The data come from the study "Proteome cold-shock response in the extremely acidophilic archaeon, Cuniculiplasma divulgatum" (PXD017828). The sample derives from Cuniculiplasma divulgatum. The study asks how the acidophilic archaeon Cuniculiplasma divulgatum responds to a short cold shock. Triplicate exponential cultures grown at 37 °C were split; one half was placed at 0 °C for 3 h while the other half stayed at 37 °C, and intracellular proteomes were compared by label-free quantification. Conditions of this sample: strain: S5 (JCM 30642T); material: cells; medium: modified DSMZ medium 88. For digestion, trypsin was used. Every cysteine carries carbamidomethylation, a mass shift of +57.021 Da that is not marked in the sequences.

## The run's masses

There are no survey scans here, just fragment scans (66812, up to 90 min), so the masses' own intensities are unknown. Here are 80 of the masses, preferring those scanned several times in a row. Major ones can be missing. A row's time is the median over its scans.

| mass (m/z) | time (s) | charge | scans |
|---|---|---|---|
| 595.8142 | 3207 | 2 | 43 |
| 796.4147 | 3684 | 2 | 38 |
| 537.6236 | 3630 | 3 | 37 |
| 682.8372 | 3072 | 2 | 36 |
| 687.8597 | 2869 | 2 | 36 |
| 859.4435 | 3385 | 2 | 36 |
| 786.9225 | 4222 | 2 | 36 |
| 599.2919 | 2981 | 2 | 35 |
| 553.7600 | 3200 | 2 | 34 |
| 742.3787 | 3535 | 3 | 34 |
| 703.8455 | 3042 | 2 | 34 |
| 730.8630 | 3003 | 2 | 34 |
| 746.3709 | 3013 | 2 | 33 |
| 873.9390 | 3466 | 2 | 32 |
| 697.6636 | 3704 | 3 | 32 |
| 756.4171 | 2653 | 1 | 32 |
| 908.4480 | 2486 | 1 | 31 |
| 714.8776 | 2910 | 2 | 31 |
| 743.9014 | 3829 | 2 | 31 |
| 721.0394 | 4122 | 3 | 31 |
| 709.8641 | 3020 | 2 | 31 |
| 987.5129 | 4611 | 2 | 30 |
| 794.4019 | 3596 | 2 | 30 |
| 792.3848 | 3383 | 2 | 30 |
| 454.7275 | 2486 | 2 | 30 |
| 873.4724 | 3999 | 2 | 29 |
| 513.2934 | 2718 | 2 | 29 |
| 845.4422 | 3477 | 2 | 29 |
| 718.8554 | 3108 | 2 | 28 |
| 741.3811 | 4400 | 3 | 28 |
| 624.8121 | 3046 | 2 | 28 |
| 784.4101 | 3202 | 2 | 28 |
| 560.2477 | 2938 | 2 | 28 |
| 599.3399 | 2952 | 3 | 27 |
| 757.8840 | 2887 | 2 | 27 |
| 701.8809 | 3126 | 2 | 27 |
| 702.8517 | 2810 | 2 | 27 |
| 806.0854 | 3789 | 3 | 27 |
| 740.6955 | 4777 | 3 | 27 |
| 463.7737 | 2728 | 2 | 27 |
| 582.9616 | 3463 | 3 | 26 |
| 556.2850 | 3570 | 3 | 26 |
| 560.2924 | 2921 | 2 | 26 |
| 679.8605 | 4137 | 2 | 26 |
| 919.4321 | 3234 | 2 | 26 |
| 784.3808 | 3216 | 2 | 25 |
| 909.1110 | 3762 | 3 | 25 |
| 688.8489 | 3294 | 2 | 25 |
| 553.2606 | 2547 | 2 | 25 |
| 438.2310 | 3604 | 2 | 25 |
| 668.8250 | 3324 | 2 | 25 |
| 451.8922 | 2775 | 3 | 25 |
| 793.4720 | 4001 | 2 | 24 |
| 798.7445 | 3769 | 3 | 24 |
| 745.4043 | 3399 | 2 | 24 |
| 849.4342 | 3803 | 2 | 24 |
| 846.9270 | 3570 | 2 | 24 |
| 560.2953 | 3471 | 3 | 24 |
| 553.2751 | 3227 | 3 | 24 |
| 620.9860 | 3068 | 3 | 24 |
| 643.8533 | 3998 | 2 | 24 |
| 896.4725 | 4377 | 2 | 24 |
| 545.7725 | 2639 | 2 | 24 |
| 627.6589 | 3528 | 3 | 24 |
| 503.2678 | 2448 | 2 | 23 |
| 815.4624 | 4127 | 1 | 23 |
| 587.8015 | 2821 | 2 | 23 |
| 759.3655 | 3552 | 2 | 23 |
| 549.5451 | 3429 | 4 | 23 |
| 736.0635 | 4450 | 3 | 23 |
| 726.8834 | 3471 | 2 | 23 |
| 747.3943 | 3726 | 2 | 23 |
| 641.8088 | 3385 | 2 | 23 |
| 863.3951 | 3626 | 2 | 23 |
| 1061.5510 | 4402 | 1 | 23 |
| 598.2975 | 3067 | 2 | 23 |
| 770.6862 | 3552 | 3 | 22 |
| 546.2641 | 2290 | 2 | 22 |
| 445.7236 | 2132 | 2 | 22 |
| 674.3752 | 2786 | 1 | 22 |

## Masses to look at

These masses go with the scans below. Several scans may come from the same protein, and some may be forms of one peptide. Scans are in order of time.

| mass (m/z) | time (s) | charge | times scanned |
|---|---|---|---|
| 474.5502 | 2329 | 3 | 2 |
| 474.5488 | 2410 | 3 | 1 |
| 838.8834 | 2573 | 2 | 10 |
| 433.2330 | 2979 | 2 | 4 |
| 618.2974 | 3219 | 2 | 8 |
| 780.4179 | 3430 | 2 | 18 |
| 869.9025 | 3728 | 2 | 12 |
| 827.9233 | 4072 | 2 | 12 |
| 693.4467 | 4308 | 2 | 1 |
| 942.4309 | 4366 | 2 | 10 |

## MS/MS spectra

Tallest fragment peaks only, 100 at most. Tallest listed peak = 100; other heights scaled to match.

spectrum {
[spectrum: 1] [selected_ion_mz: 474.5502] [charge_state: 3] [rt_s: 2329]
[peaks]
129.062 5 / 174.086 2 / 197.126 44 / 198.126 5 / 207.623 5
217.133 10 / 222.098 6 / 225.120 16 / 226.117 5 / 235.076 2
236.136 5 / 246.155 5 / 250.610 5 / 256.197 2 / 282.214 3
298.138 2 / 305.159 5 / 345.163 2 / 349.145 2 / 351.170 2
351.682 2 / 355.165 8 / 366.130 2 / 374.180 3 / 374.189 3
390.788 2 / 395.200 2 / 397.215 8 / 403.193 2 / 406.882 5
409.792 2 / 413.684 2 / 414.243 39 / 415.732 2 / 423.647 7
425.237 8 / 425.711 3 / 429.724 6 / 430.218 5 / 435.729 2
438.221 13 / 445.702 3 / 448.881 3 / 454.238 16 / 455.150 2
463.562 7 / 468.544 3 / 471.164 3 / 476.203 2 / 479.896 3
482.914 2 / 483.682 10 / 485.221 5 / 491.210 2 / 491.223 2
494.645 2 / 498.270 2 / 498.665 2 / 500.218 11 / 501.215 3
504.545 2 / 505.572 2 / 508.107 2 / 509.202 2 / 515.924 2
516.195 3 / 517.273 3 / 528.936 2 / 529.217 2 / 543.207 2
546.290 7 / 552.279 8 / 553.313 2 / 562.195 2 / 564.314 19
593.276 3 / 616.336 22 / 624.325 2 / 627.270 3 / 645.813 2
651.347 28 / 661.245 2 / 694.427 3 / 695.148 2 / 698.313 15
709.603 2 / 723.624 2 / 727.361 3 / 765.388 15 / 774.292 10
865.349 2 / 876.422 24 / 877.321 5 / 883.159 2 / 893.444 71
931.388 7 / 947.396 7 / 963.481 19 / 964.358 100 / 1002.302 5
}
Peptide call: VNHEFAMTESEK [0.60]
From: Aminopeptidase (CSP5_1908, A0A1N5WN85), if the peptide is right
Annotated peaks:
* 698.31 = b6
* 468.54 = parent-H2O^3
* 593.28 = y5

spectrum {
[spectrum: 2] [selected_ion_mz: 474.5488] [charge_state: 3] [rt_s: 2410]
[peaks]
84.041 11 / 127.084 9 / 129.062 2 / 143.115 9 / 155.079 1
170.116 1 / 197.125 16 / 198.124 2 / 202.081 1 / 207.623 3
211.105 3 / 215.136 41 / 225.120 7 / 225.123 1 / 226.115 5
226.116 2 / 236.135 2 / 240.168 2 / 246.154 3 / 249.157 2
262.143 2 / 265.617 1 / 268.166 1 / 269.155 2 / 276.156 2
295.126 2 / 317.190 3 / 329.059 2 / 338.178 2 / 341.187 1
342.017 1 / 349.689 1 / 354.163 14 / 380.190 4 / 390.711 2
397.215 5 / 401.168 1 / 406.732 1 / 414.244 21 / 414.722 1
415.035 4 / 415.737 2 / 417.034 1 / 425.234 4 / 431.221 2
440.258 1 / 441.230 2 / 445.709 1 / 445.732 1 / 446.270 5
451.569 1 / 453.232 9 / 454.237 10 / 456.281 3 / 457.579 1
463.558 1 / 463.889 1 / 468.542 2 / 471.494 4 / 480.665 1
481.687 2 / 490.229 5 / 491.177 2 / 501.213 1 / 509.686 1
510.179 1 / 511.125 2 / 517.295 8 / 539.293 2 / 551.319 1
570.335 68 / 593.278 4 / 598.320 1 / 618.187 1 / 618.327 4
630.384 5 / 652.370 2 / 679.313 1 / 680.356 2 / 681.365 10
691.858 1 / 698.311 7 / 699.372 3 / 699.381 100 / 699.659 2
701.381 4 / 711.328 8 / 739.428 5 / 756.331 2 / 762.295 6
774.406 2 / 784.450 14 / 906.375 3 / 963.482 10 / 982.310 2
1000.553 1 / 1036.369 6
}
Peptide call: VNHEFAMTESEK [0.60]
From: Aminopeptidase (CSP5_1908, A0A1N5WN85), if the peptide is right
Annotated peaks:
* 593.28 = y5
* 276.16 = y2
* 468.54 = parent-H2O^3

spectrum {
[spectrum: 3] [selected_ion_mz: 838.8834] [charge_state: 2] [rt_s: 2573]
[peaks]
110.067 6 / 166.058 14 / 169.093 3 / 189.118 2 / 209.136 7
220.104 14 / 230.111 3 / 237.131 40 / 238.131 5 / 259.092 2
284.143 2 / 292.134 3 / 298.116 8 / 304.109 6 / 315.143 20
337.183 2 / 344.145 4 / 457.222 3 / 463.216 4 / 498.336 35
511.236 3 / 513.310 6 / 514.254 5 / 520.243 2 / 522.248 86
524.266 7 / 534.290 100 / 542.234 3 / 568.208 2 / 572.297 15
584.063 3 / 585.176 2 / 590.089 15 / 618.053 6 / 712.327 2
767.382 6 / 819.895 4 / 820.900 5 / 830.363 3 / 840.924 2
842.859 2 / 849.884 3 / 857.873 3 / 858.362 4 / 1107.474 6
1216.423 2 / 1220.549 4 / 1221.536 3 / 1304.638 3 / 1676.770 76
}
Peptide call: EDVLLNNENTDSEGK [0.60]
From: Aminopeptidase (CSP5_1908, A0A1N5WN85), if the peptide is right
Annotated peaks:
* 1676.77 = parent
* 1107.47 = y10
* 344.15 = b3
* 1220.55 = y11
* 457.22 = b4
* 830.36 = parent-NH3^2

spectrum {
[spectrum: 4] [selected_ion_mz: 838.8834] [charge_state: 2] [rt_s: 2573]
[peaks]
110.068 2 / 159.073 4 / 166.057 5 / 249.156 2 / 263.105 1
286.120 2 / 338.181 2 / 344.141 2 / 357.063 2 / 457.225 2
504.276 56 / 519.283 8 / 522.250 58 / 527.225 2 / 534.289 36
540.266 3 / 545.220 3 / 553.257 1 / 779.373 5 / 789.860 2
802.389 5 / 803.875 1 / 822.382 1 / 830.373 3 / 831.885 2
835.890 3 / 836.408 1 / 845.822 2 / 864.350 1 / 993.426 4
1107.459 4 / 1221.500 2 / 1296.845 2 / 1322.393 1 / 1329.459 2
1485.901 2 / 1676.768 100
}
Peptide call: EDVLLNNENTDSEGK [0.90]
From: Aminopeptidase (CSP5_1908, A0A1N5WN85)
Annotated peaks:
* 1676.77 = parent
* 1107.46 = y10
* 993.43 = y9
* 830.37 = parent-NH3^2
* 545.22 = y10-H2O^2
* 457.23 = b4
* 344.14 = b3

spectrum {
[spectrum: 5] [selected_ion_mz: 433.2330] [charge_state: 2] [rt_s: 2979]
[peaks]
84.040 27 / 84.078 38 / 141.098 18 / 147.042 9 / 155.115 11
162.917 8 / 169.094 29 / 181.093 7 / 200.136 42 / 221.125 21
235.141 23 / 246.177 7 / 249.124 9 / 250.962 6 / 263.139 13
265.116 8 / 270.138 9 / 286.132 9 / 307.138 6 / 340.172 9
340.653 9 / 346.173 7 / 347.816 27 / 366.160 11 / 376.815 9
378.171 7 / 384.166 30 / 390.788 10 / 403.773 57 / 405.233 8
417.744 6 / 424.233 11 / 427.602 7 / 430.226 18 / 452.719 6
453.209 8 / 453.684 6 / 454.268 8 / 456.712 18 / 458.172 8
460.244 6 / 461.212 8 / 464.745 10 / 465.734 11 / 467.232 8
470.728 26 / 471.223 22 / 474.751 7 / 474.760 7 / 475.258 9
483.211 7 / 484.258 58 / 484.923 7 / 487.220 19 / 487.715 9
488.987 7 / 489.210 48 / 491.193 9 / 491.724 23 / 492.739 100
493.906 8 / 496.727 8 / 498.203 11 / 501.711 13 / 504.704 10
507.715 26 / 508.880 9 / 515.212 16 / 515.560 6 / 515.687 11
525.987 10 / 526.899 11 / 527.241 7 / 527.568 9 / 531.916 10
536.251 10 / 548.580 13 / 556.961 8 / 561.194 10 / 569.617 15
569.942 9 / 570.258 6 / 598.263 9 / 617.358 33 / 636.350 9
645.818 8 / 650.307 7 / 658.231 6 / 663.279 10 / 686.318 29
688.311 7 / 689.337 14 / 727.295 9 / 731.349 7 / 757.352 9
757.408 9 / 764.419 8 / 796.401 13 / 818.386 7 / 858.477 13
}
Peptide call: TFELEVK [0.90]
From: Aminopeptidase (CSP5_1908, A0A1N5WN85)
Annotated peaks:
* 617.36 = y5
* 221.13 = a2
* 424.23 = parent-H2O^2
* 249.12 = b2
* 764.42 = y6
* 378.17 = b3
* 246.18 = y2

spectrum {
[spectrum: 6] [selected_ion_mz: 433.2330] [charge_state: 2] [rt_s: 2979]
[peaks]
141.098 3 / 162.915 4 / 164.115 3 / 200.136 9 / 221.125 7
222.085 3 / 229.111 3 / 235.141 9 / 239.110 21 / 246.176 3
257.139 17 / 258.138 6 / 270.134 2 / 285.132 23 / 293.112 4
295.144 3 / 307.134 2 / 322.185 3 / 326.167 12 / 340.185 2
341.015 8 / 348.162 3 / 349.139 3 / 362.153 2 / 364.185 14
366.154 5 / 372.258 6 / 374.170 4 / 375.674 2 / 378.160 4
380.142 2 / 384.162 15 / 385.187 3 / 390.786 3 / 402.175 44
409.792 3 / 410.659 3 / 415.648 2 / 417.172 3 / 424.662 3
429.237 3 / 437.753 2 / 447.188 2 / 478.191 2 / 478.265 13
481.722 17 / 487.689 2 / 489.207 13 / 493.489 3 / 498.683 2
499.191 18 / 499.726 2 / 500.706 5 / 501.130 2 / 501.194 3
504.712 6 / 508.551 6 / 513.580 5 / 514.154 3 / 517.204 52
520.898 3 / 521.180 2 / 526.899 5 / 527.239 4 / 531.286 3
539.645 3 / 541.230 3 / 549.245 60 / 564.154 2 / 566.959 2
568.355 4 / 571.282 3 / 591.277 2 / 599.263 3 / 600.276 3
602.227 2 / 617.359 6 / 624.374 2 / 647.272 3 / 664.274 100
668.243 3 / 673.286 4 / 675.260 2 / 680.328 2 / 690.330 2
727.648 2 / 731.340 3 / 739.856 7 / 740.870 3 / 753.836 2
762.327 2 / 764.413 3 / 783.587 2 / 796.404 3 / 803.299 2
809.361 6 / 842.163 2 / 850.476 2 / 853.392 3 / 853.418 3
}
The same precursor as scan 5 and at about the same time. The peaks in common include scan 5's b3, y2, y5 and y6.
Peptide call: TFELEVK [0.85]
From: Aminopeptidase (CSP5_1908, A0A1N5WN85)
Annotated peaks:
* 221.13 = a2
* 617.36 = y5
* 378.16 = b3
* 764.41 = y6
* 246.18 = y2

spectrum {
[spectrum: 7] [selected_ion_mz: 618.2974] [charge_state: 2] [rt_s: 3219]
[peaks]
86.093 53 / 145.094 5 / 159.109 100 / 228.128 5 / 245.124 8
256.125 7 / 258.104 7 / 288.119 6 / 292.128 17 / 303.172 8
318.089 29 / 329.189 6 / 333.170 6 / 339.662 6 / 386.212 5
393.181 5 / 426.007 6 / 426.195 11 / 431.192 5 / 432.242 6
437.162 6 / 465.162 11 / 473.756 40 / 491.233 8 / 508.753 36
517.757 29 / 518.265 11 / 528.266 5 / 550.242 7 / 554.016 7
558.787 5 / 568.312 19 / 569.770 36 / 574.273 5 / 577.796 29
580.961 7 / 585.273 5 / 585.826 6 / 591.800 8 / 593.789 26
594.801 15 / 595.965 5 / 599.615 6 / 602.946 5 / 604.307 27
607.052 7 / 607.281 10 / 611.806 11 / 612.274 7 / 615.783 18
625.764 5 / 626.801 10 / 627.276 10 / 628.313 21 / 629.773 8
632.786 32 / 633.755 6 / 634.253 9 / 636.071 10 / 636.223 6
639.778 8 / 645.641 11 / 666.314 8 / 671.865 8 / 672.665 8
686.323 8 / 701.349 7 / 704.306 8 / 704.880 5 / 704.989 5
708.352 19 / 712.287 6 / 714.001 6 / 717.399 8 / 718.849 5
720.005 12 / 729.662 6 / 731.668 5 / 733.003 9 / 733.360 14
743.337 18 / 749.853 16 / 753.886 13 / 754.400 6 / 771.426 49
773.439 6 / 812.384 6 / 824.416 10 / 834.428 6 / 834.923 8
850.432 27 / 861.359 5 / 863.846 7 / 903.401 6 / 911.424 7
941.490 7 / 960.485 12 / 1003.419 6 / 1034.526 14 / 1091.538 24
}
Peptide call: SDDFPLEVADK [0.90]
From: Aminopeptidase (CSP5_1908, A0A1N5WN85)
Annotated peaks:
* 86.09 = imm. L/I
* 771.43 = y7
* 508.75 = y9-NH3^2
* 318.09 = b3
* 465.16 = b4
* 903.40 = b8
* 333.17 = y3
* 754.40 = y7-NH3
* 432.24 = y4
* 437.16 = a4
* 386.21 = y7^2

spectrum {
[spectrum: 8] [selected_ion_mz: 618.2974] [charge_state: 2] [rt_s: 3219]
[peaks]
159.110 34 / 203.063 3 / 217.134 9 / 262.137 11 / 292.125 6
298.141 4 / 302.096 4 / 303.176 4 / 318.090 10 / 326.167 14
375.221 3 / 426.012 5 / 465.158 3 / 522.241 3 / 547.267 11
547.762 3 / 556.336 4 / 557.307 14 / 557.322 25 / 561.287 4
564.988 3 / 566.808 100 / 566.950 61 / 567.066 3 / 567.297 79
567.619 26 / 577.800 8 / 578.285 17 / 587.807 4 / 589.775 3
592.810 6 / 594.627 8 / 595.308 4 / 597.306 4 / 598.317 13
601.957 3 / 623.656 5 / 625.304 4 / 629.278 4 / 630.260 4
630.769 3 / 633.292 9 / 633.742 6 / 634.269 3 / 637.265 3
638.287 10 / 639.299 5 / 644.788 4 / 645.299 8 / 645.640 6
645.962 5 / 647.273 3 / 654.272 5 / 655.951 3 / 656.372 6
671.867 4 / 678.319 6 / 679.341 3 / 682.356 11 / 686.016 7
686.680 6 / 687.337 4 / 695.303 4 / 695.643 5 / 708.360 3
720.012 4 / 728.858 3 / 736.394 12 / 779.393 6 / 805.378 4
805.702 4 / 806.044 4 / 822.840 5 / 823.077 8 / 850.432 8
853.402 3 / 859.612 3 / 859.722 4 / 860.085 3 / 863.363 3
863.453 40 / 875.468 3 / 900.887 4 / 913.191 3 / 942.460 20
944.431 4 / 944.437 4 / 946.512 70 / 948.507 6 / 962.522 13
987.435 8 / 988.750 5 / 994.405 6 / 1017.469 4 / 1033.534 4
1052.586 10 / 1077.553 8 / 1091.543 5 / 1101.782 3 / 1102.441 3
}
Peptide call: SDDFPLEVADK [0.90]
From: Aminopeptidase (CSP5_1908, A0A1N5WN85)
Annotated peaks:
* 262.14 = y2
* 318.09 = b3
* 656.37 = y6-H2O
* 561.29 = y5
* 1033.53 = y9
* 203.06 = b2
* 465.16 = b4

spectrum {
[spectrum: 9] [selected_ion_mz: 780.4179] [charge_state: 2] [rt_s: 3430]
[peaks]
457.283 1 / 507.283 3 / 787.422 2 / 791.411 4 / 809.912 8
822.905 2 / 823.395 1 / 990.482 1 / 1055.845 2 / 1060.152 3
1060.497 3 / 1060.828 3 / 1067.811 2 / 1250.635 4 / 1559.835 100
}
Peptide call: IPVFIQTENEEIK [0.90]
From: Aminopeptidase (CSP5_1908, A0A1N5WN85)
Annotated peaks:
* 1559.84 = parent
* 1250.64 = y10
* 990.48 = y8
* 457.28 = b4

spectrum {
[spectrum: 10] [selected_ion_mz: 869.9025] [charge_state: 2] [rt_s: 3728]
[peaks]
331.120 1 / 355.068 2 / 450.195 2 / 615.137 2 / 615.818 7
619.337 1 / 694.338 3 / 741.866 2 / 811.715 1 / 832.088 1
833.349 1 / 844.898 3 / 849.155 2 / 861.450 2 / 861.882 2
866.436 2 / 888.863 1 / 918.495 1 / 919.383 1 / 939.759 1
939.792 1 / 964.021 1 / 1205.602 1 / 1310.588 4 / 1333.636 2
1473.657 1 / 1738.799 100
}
Peptide call: YGNAEGNDLWTELEK [0.60]
From: Aminopeptidase (CSP5_1908, A0A1N5WN85), if the peptide is right
Annotated peaks:
* 1738.80 = parent
* 1333.64 = y11
* 918.50 = y7
* 619.34 = y5

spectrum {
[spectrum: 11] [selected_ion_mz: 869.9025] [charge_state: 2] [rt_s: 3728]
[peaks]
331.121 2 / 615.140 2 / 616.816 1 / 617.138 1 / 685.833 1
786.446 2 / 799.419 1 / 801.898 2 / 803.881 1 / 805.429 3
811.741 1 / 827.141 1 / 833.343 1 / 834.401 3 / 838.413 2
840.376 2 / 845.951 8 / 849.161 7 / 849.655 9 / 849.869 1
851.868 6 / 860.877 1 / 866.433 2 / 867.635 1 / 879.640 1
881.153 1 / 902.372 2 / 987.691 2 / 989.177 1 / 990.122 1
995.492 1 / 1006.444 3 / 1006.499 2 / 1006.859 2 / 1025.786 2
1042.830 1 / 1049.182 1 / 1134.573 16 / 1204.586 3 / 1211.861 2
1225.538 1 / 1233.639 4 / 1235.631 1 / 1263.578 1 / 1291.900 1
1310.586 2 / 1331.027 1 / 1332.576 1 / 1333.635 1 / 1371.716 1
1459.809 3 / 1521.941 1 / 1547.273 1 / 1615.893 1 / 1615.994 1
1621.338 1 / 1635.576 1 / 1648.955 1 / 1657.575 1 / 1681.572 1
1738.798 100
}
Peptide call: YGNAEGNDLWTELEK [0.60]
From: Aminopeptidase (CSP5_1908, A0A1N5WN85), if the peptide is right
Annotated peaks:
* 1738.80 = parent
* 1204.59 = y10
* 1333.64 = y11
* 860.88 = parent-H2O^2

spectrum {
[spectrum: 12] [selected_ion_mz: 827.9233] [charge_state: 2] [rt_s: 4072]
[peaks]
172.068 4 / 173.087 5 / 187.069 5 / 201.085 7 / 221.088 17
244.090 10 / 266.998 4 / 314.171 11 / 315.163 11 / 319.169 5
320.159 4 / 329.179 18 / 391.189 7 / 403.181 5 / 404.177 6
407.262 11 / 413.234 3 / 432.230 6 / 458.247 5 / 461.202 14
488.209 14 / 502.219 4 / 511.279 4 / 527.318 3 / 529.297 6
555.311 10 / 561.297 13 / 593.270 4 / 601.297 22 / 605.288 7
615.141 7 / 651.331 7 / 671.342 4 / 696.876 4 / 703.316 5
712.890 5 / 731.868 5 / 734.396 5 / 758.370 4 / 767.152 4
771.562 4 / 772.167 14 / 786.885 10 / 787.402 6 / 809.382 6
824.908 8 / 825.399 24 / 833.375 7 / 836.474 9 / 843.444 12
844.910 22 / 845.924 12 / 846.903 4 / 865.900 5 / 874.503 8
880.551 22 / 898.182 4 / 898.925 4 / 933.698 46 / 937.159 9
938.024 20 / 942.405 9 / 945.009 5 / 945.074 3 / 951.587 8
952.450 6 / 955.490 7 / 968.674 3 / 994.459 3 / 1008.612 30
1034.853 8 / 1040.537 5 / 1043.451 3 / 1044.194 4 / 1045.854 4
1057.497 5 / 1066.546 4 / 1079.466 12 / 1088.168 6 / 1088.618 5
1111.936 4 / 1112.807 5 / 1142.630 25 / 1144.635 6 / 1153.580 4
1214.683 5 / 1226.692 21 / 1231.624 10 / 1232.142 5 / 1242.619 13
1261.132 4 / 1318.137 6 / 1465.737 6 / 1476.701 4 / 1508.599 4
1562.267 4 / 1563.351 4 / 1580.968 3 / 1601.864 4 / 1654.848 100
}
Peptide call: AEIVGDSYFQLISGR [0.90]
From: Aminopeptidase (CSP5_1908, A0A1N5WN85)
Annotated peaks:
* 1242.62 = y11
* 314.17 = b3
* 201.09 = b2
* 319.17 = y3
* 671.34 = y12^2
* 527.32 = y5-H2O
* 413.23 = b4

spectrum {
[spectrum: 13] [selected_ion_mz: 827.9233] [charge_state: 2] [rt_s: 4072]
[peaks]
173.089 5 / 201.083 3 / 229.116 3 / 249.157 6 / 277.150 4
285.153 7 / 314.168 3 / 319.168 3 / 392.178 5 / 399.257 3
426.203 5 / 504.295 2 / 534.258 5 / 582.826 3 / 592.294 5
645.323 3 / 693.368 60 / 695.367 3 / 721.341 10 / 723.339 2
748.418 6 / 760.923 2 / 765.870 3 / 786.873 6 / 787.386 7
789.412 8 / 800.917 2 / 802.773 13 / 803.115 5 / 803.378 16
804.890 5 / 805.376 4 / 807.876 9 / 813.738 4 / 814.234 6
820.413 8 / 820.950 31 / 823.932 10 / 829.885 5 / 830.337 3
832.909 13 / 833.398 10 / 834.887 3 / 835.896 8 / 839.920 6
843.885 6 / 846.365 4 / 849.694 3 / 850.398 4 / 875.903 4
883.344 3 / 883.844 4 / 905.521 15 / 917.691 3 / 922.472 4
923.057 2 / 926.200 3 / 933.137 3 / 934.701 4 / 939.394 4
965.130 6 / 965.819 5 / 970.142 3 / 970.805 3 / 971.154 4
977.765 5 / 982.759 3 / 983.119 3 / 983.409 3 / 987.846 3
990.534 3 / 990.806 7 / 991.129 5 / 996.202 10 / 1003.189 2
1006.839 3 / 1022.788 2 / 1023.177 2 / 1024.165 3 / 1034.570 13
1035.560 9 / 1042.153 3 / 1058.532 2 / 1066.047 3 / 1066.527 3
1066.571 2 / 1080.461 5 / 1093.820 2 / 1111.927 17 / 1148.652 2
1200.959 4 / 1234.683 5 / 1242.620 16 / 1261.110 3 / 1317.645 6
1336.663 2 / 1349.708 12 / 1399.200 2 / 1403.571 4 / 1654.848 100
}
The same precursor as scan 12 and at about the same time. The peaks in common include that scan's b2, b3 and y3.
Peptide call: AEIVGDSYFQLISGR [0.90]
From: Aminopeptidase (CSP5_1908, A0A1N5WN85)
Annotated peaks:
* 173.09 = a2
* 314.17 = b3
* 319.17 = y3
* 201.08 = b2
* 1336.66 = b12

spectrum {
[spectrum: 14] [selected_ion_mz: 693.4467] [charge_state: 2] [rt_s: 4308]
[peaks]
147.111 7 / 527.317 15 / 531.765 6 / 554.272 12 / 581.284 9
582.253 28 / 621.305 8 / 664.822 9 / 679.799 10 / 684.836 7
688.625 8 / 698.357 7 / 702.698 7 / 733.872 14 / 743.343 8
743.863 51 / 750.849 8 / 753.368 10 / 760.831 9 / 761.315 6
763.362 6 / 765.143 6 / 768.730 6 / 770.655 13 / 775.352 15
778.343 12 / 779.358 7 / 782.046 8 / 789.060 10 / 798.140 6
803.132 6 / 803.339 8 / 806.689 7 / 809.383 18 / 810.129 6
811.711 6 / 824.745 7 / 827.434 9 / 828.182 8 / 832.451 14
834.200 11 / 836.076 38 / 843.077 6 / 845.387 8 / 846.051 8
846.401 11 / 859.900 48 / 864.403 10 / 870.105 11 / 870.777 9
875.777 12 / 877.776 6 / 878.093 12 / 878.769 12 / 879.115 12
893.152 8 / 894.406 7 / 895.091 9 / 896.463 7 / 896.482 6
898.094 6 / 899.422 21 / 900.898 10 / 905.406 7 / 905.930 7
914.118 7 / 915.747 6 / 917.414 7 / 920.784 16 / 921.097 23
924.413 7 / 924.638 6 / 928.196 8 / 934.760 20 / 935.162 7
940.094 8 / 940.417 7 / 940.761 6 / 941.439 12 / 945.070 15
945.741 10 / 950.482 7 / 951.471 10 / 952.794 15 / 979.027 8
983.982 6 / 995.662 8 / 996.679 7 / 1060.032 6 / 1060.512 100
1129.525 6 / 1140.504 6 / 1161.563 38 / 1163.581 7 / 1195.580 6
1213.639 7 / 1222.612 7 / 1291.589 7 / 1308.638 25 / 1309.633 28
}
Peptide call: KYVASILLPLLR [0.60]
From: Aminopeptidase (CSP5_1908, A0A1N5WN85), if the peptide is right
Annotated peaks:
* 995.66 = y9
* 924.64 = y8

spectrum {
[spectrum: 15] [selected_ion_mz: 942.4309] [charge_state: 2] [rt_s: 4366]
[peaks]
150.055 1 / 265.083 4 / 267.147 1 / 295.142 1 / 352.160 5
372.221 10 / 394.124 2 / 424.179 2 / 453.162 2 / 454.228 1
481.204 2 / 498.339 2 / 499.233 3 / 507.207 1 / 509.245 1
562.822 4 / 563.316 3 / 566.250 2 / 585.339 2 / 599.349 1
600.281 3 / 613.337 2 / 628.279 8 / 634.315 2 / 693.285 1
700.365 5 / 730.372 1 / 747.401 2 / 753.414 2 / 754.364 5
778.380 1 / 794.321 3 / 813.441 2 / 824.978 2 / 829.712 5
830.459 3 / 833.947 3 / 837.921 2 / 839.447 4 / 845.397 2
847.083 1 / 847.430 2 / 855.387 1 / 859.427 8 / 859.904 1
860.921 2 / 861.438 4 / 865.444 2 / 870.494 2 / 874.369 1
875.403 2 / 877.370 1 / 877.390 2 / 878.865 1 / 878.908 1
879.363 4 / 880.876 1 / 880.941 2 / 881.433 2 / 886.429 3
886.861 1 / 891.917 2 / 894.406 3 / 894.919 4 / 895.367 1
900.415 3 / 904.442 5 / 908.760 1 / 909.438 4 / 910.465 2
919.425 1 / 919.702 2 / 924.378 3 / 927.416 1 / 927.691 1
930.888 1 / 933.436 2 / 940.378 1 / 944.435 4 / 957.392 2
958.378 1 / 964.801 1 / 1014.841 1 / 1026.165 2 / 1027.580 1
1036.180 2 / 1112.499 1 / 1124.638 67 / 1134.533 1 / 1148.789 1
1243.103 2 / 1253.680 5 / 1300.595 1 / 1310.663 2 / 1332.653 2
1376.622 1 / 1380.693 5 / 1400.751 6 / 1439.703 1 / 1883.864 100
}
Peptide call: EPEDIEQVFDDISYGK [0.60]
From: Aminopeptidase (CSP5_1908, A0A1N5WN85), if the peptide is right
Annotated peaks:
* 1883.86 = parent
* 944.44 = y8
* 933.44 = parent-H2O^2
* 566.25 = b5-H2O
* 453.16 = b4-H2O
* 1300.60 = y11
* 454.23 = y4
* 927.42 = y8-NH3

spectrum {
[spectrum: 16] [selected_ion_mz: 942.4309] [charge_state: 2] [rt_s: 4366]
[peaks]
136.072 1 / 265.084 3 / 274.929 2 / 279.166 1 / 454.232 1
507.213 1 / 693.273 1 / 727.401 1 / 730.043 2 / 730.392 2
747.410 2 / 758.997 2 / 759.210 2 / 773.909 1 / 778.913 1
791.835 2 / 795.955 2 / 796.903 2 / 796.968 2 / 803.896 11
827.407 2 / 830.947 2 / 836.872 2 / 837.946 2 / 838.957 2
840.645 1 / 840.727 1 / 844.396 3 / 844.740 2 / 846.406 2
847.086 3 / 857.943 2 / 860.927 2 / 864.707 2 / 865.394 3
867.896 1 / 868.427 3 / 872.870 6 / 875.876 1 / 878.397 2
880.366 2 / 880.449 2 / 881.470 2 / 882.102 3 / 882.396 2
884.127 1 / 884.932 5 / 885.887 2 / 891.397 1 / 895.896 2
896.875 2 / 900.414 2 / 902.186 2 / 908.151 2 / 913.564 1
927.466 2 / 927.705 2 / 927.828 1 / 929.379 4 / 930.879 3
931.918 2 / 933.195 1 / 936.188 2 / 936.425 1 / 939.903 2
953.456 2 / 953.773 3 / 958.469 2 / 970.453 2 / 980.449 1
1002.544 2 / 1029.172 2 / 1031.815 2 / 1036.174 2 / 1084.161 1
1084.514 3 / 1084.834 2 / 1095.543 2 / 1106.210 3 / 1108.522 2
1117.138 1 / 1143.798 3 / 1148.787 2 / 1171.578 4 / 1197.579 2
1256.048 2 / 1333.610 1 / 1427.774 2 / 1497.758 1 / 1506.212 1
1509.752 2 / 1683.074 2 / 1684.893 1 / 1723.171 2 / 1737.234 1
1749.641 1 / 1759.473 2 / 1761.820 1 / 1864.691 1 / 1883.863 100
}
Peptide call: EPEDIEQVFDDISYGK [0.60]
From: Aminopeptidase (CSP5_1908, A0A1N5WN85), if the peptide is right
Annotated peaks:
* 1883.86 = parent
* 1171.58 = y10
* 454.23 = y4

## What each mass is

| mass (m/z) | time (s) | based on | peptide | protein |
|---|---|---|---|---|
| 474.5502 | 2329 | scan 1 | VNHEFAMTESEK (uncertain) | Aminopeptidase (A0A1N5WN85), if the peptide is right |
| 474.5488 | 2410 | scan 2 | VNHEFAMTESEK (uncertain) | Aminopeptidase (A0A1N5WN85), if the peptide is right |
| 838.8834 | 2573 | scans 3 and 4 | EDVLLNNENTDSEGK | Aminopeptidase (A0A1N5WN85) |
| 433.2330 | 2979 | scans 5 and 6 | TFELEVK | Aminopeptidase (A0A1N5WN85) |
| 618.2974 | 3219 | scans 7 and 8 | SDDFPLEVADK | Aminopeptidase (A0A1N5WN85) |
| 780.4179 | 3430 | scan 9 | IPVFIQTENEEIK | Aminopeptidase (A0A1N5WN85) |
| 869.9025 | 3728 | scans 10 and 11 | YGNAEGNDLWTELEK (uncertain) | Aminopeptidase (A0A1N5WN85), if the peptide is right |
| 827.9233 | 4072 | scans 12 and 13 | AEIVGDSYFQLISGR | Aminopeptidase (A0A1N5WN85) |
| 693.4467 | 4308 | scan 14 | KYVASILLPLLR (uncertain) | Aminopeptidase (A0A1N5WN85), if the peptide is right |
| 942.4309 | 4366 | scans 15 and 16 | EPEDIEQVFDDISYGK (uncertain) | Aminopeptidase (A0A1N5WN85), if the peptide is right |

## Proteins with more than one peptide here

- Scans 4, 5, 6, 7, 8, 9, 12 and 13: 5 peptides of Aminopeptidase (CSP5_1908, A0A1N5WN85). These scans cover residues 202-212, 253-267, 459-471, 478-484 and 522-536 of its 795 residues. Scans 1, 2, 3, 10, 11, 14, 15 and 16 may belong here too.